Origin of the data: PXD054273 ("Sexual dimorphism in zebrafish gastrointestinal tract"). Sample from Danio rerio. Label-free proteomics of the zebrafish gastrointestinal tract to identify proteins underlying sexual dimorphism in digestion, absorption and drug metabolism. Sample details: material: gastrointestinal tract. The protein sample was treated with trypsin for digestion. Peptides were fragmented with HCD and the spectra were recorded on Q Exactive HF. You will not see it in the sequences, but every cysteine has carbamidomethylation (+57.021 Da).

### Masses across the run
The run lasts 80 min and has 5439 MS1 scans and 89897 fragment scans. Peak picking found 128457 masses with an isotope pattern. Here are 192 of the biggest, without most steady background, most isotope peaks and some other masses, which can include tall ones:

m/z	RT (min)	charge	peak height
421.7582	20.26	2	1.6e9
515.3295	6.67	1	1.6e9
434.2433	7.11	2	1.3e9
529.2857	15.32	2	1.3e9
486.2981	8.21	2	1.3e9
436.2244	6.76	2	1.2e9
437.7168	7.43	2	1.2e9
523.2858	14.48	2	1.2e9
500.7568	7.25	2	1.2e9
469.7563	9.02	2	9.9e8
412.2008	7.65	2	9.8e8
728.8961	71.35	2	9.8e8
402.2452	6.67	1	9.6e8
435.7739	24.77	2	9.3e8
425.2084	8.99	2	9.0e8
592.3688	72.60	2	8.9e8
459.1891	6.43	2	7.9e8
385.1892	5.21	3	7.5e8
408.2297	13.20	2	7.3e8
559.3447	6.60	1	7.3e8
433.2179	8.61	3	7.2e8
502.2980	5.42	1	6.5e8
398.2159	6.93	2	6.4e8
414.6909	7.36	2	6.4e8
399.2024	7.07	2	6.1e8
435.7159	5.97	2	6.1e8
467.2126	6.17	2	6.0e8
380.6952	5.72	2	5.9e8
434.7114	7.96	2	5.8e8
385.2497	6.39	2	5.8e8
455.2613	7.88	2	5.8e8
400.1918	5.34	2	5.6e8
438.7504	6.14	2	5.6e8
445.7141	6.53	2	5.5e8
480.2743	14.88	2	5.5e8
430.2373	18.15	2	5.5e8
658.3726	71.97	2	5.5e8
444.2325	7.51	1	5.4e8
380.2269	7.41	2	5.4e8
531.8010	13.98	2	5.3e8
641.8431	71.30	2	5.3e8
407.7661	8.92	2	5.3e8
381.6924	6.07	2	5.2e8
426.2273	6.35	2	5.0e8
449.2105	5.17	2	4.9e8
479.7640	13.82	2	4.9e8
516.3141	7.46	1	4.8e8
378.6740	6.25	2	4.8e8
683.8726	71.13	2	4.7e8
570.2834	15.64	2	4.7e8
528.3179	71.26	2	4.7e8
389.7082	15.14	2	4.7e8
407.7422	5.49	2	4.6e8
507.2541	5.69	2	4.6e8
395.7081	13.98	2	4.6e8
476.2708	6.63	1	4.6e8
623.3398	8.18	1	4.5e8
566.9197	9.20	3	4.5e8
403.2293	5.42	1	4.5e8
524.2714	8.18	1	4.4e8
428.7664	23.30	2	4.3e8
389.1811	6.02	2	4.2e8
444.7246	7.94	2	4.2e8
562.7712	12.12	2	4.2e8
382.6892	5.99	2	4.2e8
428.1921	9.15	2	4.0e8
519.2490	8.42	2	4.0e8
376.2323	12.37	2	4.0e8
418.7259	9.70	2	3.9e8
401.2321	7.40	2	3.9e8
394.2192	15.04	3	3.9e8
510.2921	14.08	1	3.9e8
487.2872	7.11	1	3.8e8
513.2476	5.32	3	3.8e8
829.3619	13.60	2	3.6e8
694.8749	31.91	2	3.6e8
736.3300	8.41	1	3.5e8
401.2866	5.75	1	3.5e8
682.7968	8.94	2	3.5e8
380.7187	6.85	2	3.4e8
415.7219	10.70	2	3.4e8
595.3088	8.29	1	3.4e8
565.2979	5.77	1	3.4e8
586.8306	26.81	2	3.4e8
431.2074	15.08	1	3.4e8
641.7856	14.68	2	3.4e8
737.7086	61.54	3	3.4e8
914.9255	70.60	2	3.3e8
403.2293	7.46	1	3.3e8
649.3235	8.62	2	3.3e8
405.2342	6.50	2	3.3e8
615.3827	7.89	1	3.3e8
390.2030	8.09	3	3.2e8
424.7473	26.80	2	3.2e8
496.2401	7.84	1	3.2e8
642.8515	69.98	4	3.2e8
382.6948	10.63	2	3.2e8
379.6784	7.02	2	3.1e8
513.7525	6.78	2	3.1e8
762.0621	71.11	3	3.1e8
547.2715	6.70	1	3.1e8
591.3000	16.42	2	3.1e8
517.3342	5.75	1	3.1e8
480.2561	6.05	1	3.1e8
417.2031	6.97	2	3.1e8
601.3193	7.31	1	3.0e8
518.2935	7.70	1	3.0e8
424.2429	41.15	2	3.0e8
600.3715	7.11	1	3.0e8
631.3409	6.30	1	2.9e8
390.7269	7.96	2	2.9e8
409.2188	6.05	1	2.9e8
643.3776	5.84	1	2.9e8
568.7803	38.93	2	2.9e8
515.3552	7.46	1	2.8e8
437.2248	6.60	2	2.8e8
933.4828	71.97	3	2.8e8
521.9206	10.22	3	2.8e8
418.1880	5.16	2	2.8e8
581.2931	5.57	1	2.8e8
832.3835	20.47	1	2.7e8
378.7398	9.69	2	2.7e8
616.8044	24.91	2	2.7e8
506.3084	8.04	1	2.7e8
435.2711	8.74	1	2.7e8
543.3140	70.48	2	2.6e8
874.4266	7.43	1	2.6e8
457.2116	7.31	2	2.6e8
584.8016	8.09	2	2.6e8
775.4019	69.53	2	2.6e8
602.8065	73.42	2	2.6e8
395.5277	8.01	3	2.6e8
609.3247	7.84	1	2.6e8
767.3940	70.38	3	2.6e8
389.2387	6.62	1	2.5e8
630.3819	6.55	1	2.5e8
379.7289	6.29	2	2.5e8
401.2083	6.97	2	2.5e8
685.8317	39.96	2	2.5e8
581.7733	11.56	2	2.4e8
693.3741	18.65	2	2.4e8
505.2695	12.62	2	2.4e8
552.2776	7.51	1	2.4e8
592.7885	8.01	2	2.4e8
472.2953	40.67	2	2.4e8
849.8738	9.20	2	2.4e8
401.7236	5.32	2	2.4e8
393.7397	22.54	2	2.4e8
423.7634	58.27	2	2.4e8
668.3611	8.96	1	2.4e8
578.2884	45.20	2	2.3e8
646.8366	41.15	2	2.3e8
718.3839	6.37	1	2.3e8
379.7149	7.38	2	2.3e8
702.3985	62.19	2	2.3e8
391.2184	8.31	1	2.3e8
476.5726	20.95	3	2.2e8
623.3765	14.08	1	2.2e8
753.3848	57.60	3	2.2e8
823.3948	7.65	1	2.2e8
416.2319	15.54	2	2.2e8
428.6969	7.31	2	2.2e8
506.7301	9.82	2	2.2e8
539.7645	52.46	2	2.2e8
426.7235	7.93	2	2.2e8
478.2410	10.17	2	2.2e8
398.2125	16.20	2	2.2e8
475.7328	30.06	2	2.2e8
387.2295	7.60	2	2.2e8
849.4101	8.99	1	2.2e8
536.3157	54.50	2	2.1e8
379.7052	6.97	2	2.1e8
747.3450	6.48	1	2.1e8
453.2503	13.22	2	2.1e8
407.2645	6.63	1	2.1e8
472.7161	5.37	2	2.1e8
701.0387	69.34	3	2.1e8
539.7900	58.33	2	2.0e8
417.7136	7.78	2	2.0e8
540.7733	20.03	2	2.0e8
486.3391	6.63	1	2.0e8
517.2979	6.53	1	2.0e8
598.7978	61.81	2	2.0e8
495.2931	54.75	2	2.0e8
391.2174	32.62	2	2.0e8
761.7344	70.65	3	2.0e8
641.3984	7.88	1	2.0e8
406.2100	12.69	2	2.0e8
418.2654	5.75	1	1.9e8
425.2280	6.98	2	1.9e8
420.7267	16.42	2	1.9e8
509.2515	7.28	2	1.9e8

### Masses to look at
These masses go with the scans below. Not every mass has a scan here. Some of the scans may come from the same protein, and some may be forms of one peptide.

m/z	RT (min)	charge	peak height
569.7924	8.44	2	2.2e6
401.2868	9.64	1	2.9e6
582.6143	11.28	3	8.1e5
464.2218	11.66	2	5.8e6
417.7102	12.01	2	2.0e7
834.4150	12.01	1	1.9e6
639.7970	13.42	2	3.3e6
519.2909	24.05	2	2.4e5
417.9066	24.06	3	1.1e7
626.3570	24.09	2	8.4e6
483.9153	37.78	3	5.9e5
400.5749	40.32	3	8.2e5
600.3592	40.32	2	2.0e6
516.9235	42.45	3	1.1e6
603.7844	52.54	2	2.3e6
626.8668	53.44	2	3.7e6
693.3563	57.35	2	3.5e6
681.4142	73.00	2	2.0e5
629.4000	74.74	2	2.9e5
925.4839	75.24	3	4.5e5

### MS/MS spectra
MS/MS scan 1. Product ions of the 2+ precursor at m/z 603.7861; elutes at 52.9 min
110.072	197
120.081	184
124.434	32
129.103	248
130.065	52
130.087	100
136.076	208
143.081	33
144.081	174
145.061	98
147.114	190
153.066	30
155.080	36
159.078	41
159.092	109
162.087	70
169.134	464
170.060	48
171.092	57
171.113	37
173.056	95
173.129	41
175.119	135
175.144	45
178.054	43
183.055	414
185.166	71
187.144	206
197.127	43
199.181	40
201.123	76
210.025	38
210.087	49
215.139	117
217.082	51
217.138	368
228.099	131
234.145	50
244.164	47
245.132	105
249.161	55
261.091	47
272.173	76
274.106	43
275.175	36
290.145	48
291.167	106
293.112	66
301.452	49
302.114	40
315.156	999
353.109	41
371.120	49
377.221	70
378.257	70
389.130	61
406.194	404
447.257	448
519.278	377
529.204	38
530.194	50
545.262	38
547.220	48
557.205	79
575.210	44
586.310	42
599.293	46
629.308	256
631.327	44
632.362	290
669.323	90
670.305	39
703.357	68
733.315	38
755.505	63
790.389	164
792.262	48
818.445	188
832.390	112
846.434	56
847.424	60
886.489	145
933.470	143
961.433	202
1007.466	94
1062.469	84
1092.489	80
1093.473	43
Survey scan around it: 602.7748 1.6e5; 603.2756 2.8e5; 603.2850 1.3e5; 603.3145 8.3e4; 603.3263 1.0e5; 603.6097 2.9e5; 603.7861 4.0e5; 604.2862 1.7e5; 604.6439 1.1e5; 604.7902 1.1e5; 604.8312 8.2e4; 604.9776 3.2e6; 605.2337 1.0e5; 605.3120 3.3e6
Hits:
  DGTDWILN[+0.9840]GSK (99%)
Peak identities: 147.114 is y1, 234.145 is y2, 291.167 is y3, 406.194 is y4, 519.278 is y5, 632.362 is y6, 818.445 is y7, 933.470 is y8, 173.056 is b2, 274.106 is b3, 389.130 is b4, 575.210 is b5, 129.103 is y1-H2O, 130.087 is y1-NH3, 371.120 is b4-H2O, 557.205 is b5-H2O, 145.061 is a2, 547.220 is a5, 159.092 is Imm-W

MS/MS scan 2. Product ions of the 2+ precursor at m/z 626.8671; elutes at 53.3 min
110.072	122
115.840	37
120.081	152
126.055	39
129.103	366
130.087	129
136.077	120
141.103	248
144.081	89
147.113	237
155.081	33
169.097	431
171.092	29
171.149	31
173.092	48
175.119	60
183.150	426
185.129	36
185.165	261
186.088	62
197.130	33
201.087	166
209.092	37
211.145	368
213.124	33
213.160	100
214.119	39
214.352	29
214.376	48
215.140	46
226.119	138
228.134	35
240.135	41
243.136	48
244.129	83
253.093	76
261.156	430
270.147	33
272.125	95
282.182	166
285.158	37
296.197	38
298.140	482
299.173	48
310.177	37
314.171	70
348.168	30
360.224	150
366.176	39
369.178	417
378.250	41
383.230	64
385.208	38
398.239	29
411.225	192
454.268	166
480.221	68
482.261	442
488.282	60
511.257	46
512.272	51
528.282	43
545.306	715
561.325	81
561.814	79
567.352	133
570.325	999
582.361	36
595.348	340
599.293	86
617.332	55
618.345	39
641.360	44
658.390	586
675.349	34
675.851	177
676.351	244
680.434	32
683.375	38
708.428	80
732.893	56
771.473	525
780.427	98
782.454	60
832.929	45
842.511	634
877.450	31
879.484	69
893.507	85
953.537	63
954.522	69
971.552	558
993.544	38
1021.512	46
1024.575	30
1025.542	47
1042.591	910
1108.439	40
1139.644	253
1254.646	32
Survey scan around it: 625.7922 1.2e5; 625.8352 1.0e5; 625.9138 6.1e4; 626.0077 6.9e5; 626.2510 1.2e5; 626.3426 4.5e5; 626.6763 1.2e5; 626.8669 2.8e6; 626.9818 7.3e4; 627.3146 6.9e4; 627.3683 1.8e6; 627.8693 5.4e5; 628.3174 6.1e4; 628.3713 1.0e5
Hits:
  LPAEALLGQVNK (99%)
Peak identities: 147.113 is y1, 261.156 is y2, 360.224 is y3, 488.282 is y4, 545.306 is y5, 658.390 is y6, 771.473 is y7, 842.511 is y8, 971.552 is y9, 1042.591 is y10, 1139.644 is y11, 570.325 is y11^2+, 211.145 is b2, 282.182 is b3, 411.225 is b4, 482.261 is b5, 595.348 is b6, 708.428 is b7, 893.507 is b9, 129.103 is y1-H2O, 130.087 is y1-NH3, 244.129 is y2-NH3, 528.282 is y5-NH3, 641.360 is y6-NH3, 953.537 is y9-H2O, 954.522 is y9-NH3, 1024.575 is y10-H2O, 561.325 is y11-H2O^2+, 561.814 is y11-NH3^2+, 183.150 is a2, 383.230 is a4, 454.268 is a5, 567.352 is a6, 680.434 is a7, 141.103 is int PA-CO, 169.097 is int PA, 173.092 is int AE-CO, 185.129 is int AL, 186.088 is int GQ, 201.087 is int AE, 214.119 is int VN, 228.134 is int QV, 272.125 is int AEA, 285.158 is int GQV, 298.140 is int PAE, 299.173 is int LGQ, 314.171 is int EAL, 369.178 is int PAEA, 385.208 is int AEAL, 398.239 is int LGQV

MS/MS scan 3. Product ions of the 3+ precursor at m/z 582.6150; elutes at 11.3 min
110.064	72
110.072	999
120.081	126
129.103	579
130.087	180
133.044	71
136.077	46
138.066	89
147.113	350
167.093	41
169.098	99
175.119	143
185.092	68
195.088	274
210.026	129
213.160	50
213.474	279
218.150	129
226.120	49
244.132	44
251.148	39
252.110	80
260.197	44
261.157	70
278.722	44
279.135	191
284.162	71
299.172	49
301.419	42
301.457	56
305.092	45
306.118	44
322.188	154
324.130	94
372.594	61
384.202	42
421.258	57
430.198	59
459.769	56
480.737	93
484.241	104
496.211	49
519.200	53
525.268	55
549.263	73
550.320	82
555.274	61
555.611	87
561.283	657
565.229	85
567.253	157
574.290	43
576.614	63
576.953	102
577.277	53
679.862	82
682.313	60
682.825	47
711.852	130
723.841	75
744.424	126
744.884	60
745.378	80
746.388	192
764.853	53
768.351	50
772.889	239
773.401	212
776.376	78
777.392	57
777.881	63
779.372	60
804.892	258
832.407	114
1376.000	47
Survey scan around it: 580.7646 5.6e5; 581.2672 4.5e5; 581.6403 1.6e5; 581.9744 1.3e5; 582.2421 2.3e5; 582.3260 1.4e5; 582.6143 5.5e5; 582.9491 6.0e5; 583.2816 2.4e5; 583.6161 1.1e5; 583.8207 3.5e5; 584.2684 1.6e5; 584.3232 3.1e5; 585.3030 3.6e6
Hits:
  HGETAAPFRPETSM[+15.9949]AK (90%)
  HGETAAPFRP[+15.9949]ETSMAK (5%)
Peak identities for the first candidate: 147.113 is y1, 218.150 is y2, 682.313 is y6, 779.372 is y7, 711.852 is y13^2+, 776.376 is y14^2+, 804.892 is y15^2+, 195.088 is b2, 324.130 is b3, 496.211 is b5, 567.253 is b6, 484.241 is b9^2+, 764.853 is b14^2+, 129.103 is y1-H2O, 130.087 is y1-NH3, 679.862 is y13-CH4SO^2+, 772.889 is y15-CH4SO^2+, 306.118 is b3-H2O, 682.825 is b13-NH3^2+, 167.093 is a2, 561.283 is p-CH4SO^3+, 576.614 is p-H2O^3+, 226.120 is int TAA-H2O, 244.132 is int TAA, 110.072 is Imm-H, 120.081 is Imm-F, 576.953 is p-H2O^3+ isotope

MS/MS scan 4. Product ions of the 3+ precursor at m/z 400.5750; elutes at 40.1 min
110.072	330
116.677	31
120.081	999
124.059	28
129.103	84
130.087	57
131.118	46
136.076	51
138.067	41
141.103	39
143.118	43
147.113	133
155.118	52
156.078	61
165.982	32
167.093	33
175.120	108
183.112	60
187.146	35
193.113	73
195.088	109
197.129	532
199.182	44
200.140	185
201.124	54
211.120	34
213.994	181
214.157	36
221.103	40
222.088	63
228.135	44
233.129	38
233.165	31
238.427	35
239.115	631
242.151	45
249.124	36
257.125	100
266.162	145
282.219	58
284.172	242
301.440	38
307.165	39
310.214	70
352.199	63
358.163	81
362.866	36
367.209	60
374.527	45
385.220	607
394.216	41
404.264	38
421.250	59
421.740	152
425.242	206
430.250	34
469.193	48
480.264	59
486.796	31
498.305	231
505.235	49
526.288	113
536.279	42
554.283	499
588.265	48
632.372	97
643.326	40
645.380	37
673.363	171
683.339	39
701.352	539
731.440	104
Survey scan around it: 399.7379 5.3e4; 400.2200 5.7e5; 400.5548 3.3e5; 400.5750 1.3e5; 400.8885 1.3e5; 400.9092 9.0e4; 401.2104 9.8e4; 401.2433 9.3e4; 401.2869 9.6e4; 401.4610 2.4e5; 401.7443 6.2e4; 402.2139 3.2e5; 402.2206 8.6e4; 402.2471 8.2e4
Hits:
  NLLQVDLTKR (65%)
Peak identities: 175.120 is y1, 404.264 is y3, 632.372 is y5, 731.440 is y6, 430.250 is y7^2+, 486.796 is y8^2+, 228.135 is b2, 421.250 is y7-H2O^2+, 421.740 is y7-NH3^2+, 200.140 is a2

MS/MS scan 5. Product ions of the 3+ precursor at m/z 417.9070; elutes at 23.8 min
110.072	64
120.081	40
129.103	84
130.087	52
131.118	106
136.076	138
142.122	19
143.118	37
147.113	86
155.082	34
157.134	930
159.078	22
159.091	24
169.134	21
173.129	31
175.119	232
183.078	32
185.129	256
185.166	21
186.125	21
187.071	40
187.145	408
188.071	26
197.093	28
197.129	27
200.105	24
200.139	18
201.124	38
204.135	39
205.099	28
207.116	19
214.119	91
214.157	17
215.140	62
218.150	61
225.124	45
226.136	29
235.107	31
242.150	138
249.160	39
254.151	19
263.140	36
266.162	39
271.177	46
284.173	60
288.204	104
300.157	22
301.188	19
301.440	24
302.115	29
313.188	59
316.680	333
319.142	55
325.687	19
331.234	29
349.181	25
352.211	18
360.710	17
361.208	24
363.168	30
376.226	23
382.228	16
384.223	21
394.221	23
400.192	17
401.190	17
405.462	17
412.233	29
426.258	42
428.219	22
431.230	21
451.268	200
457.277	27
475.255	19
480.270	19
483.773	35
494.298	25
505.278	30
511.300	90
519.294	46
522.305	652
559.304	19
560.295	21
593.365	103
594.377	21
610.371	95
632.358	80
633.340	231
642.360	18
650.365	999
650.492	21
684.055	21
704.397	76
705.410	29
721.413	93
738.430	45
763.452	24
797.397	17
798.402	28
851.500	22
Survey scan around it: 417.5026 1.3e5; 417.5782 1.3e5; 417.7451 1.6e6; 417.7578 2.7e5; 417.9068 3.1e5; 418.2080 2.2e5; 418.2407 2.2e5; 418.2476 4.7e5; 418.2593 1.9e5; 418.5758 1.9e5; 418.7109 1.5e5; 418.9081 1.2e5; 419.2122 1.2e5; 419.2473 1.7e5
Hits:
  TIADLQVVQHK (99%)
Peak identities: 147.113 is y1, 284.173 is y2, 412.233 is y3, 511.300 is y4, 610.371 is y5, 738.430 is y6, 426.258 is y7^2+, 483.773 is y8^2+, 519.294 is y9^2+, 384.223 is y10^3+, 215.140 is b2, 129.103 is y1-H2O, 130.087 is y1-NH3, 266.162 is y2-H2O, 394.221 is y3-H2O, 361.208 is y6-NH3^2+, 475.255 is y8-NH3^2+, 197.129 is b2-H2O, 187.145 is a2, 110.072 is Imm-H

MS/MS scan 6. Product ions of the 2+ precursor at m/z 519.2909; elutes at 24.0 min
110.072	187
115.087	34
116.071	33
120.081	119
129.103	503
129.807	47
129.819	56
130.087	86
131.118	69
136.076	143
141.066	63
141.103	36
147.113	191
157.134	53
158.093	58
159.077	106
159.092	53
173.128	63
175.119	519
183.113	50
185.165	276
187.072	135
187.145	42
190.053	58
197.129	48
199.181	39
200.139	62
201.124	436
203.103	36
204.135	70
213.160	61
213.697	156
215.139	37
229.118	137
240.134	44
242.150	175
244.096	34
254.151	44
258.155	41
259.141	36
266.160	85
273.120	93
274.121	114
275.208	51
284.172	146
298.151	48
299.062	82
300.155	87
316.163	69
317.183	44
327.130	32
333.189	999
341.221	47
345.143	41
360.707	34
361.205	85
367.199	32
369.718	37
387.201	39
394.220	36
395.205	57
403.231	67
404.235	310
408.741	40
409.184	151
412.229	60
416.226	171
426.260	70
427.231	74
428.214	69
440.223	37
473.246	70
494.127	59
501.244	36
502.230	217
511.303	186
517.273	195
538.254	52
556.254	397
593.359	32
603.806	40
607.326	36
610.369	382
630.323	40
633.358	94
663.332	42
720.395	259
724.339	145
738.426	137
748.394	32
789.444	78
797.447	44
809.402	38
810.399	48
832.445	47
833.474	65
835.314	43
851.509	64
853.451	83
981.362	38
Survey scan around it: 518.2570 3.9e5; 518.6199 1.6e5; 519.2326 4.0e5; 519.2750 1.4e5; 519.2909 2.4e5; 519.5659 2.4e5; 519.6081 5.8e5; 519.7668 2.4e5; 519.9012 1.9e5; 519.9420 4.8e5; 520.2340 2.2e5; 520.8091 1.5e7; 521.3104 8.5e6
Relative to scan 5, the neutral mass is about 214.13 Da lighter. Recurring here: that scan's y1, y2, y3, y4, y5, y6 and y7^2+.
Hits:
  ADLQVVQHK (99%)
Peak identities: 147.113 is y1, 284.172 is y2, 412.229 is y3, 511.303 is y4, 610.369 is y5, 738.426 is y6, 369.718 is y6^2+, 851.509 is y7, 426.260 is y7^2+, 187.072 is b2, 300.155 is b3, 428.214 is b4, 129.103 is y1-H2O, 130.087 is y1-NH3, 266.160 is y2-H2O, 394.220 is y3-H2O, 395.205 is y3-NH3, 361.205 is y6-NH3^2+, 159.077 is a2, 110.072 is Imm-H

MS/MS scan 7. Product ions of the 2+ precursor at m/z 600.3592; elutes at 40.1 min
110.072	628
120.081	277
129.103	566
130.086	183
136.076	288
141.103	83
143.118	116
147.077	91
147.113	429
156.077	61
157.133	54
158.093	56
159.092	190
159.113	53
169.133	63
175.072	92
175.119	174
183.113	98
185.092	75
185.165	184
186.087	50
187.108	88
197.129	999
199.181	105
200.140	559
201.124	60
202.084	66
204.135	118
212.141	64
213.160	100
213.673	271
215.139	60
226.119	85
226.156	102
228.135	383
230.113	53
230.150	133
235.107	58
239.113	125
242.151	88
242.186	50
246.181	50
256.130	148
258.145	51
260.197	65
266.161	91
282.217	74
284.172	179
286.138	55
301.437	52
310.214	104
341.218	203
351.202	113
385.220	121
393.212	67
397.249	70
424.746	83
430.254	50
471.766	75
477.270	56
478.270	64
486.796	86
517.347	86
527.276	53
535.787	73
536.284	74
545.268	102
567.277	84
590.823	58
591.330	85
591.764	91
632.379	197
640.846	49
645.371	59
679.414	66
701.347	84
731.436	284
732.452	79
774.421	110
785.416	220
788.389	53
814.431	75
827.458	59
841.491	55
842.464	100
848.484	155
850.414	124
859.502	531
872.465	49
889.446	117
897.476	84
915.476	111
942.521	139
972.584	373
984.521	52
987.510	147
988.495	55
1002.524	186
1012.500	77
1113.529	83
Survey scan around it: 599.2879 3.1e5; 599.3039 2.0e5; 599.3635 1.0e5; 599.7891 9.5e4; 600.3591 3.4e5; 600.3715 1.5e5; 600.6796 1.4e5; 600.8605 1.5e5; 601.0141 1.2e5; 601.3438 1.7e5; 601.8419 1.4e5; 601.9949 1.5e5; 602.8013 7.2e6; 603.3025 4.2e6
Hits:
  NLLQVDLTKR (90%)
Peak identities: 175.119 is y1, 517.347 is y4, 632.379 is y5, 731.436 is y6, 859.502 is y7, 430.254 is y7^2+, 972.584 is y8, 486.796 is y8^2+, 228.135 is b2, 341.218 is b3, 158.093 is y1-NH3, 841.491 is y7-H2O, 200.140 is a2

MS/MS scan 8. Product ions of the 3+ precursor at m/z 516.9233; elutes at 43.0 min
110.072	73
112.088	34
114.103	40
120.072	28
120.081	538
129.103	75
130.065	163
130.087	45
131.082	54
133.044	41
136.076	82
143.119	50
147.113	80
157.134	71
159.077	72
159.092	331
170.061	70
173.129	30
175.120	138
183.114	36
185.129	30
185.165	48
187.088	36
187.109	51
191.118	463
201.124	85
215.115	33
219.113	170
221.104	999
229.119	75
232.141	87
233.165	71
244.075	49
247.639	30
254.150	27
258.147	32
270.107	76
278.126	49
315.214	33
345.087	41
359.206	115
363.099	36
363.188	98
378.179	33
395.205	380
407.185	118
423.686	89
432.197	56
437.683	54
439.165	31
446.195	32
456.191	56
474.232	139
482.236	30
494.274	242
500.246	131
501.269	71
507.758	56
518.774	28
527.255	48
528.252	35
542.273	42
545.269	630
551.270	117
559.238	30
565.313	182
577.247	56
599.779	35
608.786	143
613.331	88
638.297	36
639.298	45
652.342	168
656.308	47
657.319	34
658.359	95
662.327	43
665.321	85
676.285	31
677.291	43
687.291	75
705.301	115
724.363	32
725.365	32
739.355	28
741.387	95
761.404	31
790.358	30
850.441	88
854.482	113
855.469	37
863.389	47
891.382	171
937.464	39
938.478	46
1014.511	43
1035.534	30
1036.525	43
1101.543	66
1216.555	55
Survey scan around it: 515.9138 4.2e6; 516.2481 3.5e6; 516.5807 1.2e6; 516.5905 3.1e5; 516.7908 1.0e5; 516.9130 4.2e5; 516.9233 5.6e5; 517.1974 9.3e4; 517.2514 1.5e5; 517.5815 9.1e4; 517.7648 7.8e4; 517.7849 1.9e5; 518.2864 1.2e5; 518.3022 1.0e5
Hits:
  AFIDSCLQLHSEK via the M+1 peak (99%)
Peak identities: 147.113 is y1, 363.188 is y3, 500.246 is y4, 613.331 is y5, 741.387 is y6, 854.482 is y7, 1014.511 is y8, 507.758 is y8^2+, 1101.543 is y9, 551.270 is y9^2+, 1216.555 is y10, 608.786 is y10^2+, 665.321 is y11^2+, 219.113 is b2, 129.103 is y1-H2O, 130.087 is y1-NH3, 258.147 is y2-H2O, 482.236 is y4-H2O, 724.363 is y6-NH3, 542.273 is y9-H2O^2+, 599.779 is y10-H2O^2+, 676.285 is b6-H2O, 191.118 is a2, 345.087 is int DSC-H2O, 363.099 is int DSC, 110.072 is Imm-H, 120.081 is Imm-F, 133.044 is Imm-C(cam), 677.291 is b6-H2O isotope, 725.365 is y6-NH3 isotope

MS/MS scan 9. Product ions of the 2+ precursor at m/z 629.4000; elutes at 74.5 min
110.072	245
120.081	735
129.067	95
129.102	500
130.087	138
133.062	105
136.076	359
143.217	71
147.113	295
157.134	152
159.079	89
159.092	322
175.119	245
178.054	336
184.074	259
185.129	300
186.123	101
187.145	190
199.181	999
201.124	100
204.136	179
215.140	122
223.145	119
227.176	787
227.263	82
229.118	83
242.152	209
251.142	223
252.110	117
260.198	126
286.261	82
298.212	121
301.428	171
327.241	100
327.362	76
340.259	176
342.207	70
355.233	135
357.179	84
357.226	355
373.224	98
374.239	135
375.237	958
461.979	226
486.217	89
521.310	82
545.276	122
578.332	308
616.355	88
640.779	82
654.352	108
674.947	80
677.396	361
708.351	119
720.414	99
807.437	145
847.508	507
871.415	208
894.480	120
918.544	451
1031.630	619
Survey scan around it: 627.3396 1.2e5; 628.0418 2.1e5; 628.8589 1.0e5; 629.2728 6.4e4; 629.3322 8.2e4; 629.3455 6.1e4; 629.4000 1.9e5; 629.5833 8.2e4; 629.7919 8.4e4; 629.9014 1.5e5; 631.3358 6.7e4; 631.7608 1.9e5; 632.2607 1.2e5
Hits:
  LILAGIVGFAVGK (99%)
Peak identities: 147.113 is y1, 204.136 is y2, 374.239 is y4, 521.310 is y5, 578.332 is y6, 677.396 is y7, 847.508 is y9, 918.544 is y10, 1031.630 is y11, 227.176 is b2, 340.259 is b3, 129.102 is y1-H2O, 130.087 is y1-NH3, 186.123 is y2-H2O, 199.181 is a2, 129.067 is int AG, 157.134 is int LA-CO, 185.129 is int LA, 242.152 is int LAG, 298.212 is int ILA, 355.233 is int ILAG, 120.081 is Imm-F

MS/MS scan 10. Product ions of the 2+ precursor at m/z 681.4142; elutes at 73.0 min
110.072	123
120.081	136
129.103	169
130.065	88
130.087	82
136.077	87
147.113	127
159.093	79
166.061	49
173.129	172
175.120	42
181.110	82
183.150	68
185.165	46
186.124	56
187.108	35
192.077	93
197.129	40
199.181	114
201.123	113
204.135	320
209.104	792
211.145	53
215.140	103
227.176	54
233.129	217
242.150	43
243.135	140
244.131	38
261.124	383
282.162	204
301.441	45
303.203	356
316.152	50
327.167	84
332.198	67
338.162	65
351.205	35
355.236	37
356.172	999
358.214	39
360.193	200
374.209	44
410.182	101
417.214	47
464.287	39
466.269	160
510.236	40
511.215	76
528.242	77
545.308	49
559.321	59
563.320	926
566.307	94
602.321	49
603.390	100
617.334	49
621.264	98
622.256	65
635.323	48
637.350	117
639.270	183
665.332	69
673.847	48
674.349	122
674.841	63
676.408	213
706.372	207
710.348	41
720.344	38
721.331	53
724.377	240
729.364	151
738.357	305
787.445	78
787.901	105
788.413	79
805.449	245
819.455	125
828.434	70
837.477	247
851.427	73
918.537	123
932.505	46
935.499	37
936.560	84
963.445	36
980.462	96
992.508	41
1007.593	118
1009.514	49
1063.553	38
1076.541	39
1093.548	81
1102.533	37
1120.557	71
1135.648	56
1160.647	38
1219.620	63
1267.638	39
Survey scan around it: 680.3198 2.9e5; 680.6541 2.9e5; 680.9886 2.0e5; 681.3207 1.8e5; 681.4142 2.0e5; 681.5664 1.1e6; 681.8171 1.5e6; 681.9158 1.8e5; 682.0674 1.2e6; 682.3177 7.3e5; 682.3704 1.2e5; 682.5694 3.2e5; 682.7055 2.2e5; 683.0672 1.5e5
Hits:
  ILQAVSFPFLVK (90%)
Peak identities: 147.113 is y1, 603.390 is y5, 936.560 is y8, 1007.593 is y9, 1135.648 is y10, 227.176 is b2, 355.236 is b3, 129.103 is y1-H2O, 130.087 is y1-NH3, 918.537 is y8-H2O, 559.321 is y10-H2O^2+, 199.181 is a2, 120.081 is Imm-F

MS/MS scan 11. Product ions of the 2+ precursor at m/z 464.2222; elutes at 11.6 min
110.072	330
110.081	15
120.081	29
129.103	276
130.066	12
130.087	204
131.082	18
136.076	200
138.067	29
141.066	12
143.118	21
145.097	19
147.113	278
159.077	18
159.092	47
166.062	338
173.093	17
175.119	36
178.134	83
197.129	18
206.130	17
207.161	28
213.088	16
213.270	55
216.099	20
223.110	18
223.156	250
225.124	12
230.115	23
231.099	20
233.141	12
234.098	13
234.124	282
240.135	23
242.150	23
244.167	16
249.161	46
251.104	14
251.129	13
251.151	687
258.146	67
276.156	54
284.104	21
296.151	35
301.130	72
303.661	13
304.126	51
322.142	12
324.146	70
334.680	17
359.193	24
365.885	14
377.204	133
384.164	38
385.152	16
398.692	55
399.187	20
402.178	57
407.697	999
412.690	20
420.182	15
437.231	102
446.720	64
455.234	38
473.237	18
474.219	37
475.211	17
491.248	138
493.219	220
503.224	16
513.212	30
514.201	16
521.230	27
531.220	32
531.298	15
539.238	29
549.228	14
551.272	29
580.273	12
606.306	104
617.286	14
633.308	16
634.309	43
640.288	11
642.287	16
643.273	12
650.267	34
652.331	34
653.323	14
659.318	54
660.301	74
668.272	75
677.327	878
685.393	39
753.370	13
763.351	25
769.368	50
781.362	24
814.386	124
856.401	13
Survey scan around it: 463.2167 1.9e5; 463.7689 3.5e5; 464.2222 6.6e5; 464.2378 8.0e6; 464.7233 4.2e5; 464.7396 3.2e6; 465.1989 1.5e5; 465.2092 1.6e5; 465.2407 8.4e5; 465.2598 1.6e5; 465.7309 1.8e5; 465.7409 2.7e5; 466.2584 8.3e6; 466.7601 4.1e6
Hits:
  ASYIGTCR (90%)
Peak identities: 175.119 is y1, 493.219 is y4, 606.306 is y5, 769.368 is y6, 856.401 is y7, 159.077 is b2, 322.142 is b3, 475.211 is y4-H2O, 141.066 is b2-H2O, 131.082 is a2, 136.076 is Imm-Y

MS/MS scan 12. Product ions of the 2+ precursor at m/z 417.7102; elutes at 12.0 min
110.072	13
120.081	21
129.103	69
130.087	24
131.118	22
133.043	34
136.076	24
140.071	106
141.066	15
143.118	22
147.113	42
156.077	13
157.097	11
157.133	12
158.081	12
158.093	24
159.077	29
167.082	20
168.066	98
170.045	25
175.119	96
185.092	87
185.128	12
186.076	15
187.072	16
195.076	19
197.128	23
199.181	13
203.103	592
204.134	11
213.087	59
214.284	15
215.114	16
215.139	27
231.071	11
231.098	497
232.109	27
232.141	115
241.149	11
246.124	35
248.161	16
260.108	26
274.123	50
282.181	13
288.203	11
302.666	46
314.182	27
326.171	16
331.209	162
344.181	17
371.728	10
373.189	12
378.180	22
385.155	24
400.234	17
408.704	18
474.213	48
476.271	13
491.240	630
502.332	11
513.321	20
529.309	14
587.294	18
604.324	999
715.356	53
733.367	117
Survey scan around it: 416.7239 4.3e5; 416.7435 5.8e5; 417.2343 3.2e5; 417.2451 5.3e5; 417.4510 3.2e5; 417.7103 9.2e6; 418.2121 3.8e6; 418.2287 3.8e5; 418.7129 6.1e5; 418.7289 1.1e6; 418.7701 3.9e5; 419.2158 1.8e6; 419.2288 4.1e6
Hits:
  TEICVGR (99%)
Peak identities: 175.119 is y1, 232.141 is y2, 331.209 is y3, 491.240 is y4, 246.124 is y4^2+, 604.324 is y5, 302.666 is y5^2+, 733.367 is y6, 231.098 is b2, 344.181 is b3, 158.093 is y1-NH3, 215.114 is y2-NH3, 314.182 is y3-NH3, 474.213 is y4-NH3, 587.294 is y5-NH3, 715.356 is y6-H2O, 213.087 is b2-H2O, 326.171 is b3-H2O, 203.103 is a2, 408.704 is p-H2O^2+, 129.103 is int VG-CO, 157.097 is int VG, 260.108 is int CV, 274.123 is int IC, 373.189 is int ICV, 133.043 is Imm-C(cam)

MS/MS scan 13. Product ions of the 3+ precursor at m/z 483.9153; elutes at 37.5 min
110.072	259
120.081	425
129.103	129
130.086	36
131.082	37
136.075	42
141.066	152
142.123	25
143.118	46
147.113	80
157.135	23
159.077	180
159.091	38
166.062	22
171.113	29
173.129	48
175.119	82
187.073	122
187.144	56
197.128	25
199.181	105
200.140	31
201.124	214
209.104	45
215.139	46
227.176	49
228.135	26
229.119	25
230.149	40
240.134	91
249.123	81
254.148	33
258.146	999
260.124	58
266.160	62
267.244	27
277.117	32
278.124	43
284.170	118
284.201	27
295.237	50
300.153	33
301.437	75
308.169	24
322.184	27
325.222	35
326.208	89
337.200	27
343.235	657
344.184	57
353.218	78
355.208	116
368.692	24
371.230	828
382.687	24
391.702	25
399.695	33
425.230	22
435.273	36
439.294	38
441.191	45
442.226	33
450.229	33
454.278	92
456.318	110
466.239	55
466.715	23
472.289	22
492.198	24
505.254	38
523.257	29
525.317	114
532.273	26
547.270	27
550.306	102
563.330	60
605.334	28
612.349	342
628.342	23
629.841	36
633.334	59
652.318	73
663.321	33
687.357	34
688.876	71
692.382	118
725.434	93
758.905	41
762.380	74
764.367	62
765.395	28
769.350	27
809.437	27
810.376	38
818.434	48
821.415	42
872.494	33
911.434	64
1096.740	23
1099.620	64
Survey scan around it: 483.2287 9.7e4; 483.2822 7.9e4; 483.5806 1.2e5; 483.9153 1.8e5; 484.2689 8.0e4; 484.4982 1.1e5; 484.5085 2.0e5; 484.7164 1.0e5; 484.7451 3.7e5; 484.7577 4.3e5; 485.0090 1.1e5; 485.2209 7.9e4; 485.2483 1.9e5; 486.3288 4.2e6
Hits:
  RIFSEEHDLFR via the M+1 peak (65%)
Peak identities: 175.119 is y1, 322.184 is y2, 435.273 is y3, 550.306 is y4, 687.357 is y5, 344.184 is y5^2+, 633.334 is b5, 762.380 is b6, 450.229 is b7^2+, 399.695 is y6-H2O^2+, 308.169 is b5-H2O^2+, 110.072 is Imm-H, 120.081 is Imm-F

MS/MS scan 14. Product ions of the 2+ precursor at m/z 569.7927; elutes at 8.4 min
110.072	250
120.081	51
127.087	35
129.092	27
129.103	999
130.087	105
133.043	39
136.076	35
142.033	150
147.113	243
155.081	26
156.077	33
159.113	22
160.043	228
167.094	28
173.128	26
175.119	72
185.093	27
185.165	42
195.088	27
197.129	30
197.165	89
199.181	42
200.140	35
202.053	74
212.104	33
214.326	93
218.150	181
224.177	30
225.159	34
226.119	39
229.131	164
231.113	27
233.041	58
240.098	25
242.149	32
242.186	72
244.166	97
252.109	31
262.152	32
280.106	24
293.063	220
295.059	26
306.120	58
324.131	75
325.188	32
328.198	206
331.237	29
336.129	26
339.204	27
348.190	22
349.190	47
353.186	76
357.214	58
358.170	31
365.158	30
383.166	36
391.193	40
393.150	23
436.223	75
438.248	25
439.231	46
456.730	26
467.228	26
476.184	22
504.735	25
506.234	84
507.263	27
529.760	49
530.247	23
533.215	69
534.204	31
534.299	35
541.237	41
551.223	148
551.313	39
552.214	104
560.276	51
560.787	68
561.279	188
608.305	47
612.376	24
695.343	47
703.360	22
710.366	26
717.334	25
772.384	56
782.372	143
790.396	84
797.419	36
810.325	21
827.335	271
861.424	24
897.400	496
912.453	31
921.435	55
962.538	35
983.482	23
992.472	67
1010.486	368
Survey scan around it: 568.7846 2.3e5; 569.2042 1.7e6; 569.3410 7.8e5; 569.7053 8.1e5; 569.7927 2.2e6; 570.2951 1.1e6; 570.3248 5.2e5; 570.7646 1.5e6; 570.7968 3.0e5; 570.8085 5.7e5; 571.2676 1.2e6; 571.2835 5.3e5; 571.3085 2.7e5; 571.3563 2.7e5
Hits:
  KLDSSTASMAK (99%)
Peak identities: 147.113 is y1, 218.150 is y2, 349.190 is y3, 436.223 is y4, 507.263 is y5, 608.305 is y6, 695.343 is y7, 782.372 is y8, 897.400 is y9, 1010.486 is y10, 242.186 is b2, 357.214 is b3, 703.360 is b7, 790.396 is b8, 921.435 is b9, 992.472 is b10, 129.103 is y1-H2O, 130.087 is y1-NH3, 200.140 is y2-H2O, 224.177 is b2-H2O, 225.159 is b2-NH3, 339.204 is b3-H2O, 772.384 is b8-H2O, 560.787 is p-H2O^2+, 561.279 is p-NH3^2+

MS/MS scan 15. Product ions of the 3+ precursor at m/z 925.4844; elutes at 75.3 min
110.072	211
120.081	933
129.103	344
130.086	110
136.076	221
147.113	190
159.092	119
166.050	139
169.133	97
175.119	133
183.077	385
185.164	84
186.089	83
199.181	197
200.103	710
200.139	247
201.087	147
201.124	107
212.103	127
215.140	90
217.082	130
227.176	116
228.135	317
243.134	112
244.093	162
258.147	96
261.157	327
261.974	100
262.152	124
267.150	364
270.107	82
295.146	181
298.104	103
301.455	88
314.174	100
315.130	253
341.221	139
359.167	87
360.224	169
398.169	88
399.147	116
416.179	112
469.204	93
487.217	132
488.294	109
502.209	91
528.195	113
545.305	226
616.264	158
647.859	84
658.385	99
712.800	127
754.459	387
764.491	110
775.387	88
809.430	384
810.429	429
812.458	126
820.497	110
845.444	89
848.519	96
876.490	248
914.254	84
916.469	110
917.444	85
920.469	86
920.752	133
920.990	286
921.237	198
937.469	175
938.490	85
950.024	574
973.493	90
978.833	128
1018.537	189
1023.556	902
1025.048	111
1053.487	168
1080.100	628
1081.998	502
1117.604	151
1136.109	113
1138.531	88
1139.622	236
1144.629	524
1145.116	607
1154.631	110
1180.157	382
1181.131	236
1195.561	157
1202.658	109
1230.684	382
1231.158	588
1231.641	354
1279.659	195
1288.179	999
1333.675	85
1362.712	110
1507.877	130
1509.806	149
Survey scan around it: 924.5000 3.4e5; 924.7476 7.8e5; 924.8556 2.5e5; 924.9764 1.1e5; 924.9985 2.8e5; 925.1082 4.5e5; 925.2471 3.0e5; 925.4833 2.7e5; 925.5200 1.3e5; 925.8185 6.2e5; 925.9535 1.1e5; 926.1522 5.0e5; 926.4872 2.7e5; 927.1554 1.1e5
Compared with scan 2, the neutral mass is about 1521.71 Da heavier. The peaks in common include scan 2's y1, y2, y3, y5 and y6.
Hits:
  AQDTAELFFEDVRLPAEALLGQVNK (99%)
Peak identities: 147.113 is y1, 261.157 is y2, 360.224 is y3, 545.305 is y5, 658.385 is y6, 1507.877 is y14, 754.459 is y14^2+, 876.490 is y16^2+, 950.024 is y17^2+, 1023.556 is y18^2+, 1080.100 is y19^2+, 1144.629 is y20^2+, 1180.157 is y21^2+, 1230.684 is y22^2+, 1288.179 is y23^2+, 200.103 is b2, 315.130 is b3, 416.179 is b4, 487.217 is b5, 616.264 is b6, 129.103 is y1-H2O, 130.086 is y1-NH3, 1136.109 is y20-NH3^2+, 1279.659 is y23-NH3^2+, 183.077 is b2-NH3, 298.104 is b3-NH3, 398.169 is b4-H2O, 399.147 is b4-NH3, 469.204 is b5-H2O, 186.089 is int GQ, 199.181 is int LL-CO, 200.139 is int QV-CO, 201.087 is int AE, 215.140 is int EL-CO, 217.082 is int DT, 227.176 is int LL, 228.135 is int QV, 243.134 is int EL, 244.093 is int QD, 267.150 is int FF-CO, 295.146 is int FF, 314.174 is int AEL, 120.081 is Imm-F

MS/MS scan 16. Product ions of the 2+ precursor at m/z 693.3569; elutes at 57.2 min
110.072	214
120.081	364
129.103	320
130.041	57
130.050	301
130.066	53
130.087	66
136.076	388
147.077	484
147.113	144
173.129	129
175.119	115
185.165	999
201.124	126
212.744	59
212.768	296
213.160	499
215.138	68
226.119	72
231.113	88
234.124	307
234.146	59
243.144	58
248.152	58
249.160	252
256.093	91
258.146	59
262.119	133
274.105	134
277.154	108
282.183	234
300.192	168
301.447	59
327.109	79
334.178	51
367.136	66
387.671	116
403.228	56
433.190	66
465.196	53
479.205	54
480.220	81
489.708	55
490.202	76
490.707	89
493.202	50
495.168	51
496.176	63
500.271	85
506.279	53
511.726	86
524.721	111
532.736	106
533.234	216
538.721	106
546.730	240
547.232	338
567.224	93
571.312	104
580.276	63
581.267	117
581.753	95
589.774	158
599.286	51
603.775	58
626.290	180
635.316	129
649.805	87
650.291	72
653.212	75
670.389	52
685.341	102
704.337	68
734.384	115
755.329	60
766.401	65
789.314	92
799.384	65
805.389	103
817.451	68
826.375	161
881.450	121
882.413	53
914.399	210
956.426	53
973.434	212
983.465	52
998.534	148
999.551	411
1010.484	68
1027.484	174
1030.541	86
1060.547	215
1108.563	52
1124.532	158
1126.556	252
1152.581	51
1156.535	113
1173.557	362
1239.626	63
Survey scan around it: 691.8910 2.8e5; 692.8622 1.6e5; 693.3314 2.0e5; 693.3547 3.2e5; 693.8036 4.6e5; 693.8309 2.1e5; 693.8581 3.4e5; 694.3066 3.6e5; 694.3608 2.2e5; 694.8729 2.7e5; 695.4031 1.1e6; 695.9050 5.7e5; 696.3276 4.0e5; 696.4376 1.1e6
Hits:
  IVSLFAEHNDLQ (99%)
Peak identities: 147.077 is y1, 626.290 is y5, 755.329 is y6, 826.375 is y7, 973.434 is y8, 1173.557 is y10, 213.160 is b2, 300.192 is b3, 1126.556 is b10, 130.050 is y1-NH3, 1156.535 is y10-NH3, 282.183 is b3-H2O, 185.165 is a2, 367.136 is int HND, 480.220 is int HNDL, 496.176 is int EHND, 110.072 is Imm-H, 120.081 is Imm-F

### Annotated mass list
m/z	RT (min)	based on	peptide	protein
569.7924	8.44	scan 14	KLDSSTASMAK	acadl
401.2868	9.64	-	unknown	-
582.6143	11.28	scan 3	HGETAAPFRPETSM[+15.9949]AK (site uncertain)	acadl
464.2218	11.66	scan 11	ASYIGTCR	ociad2
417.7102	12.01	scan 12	TEICVGR	acadl
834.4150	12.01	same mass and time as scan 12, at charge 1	TEICVGR	acadl
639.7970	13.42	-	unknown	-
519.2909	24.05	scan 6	ADLQVVQHK	acadl
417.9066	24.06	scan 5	TIADLQVVQHK	acadl
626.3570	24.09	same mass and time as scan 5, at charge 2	TIADLQVVQHK	acadl
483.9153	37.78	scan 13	RIFSEEHDLFR via the M+1 peak (uncertain)	acadl, if the peptide is right
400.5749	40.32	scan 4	NLLQVDLTKR (uncertain)	prkacaa, if the peptide is right
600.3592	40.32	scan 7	NLLQVDLTKR	prkacaa
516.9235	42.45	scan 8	AFIDSCLQLHSEK via the M+1 peak	acadl
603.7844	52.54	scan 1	DGTDWILN[+0.9840]GSK	acadl
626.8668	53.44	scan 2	LPAEALLGQVNK	acadl
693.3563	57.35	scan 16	IVSLFAEHNDLQ	eif2s3
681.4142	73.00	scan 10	ILQAVSFPFLVK	a variant or close relative of prkacaa
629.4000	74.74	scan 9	LILAGIVGFAVGK	ociad2
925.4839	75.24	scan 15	AQDTAELFFEDVRLPAEALLGQVNK	acadl

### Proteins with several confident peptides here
- Scans 1, 2, 3, 5, 6, 8, 12, 14 and 15: 9 peptides of Long-chain specific acyl-CoA dehydrogenase, mitochondrial (acadl, Q7ZYX3). These scans cover residues 39-54, 203-213, 267-291, 335-345 and 351-381 of its 442 residues. Scan 13 may belong here too.
- Scans 7 and 10: 2 peptides of cAMP-dependent protein kinase catalytic subunit alpha (prkacaa, A0A8M9PZU3) or of its close relatives. Scan 4 may belong here too.
- Scans 9 and 11: 2 peptides of OCIA domain-containing 2 (ociad2, Q5RHX2). These scans cover residues 89-109 of its 165 residues.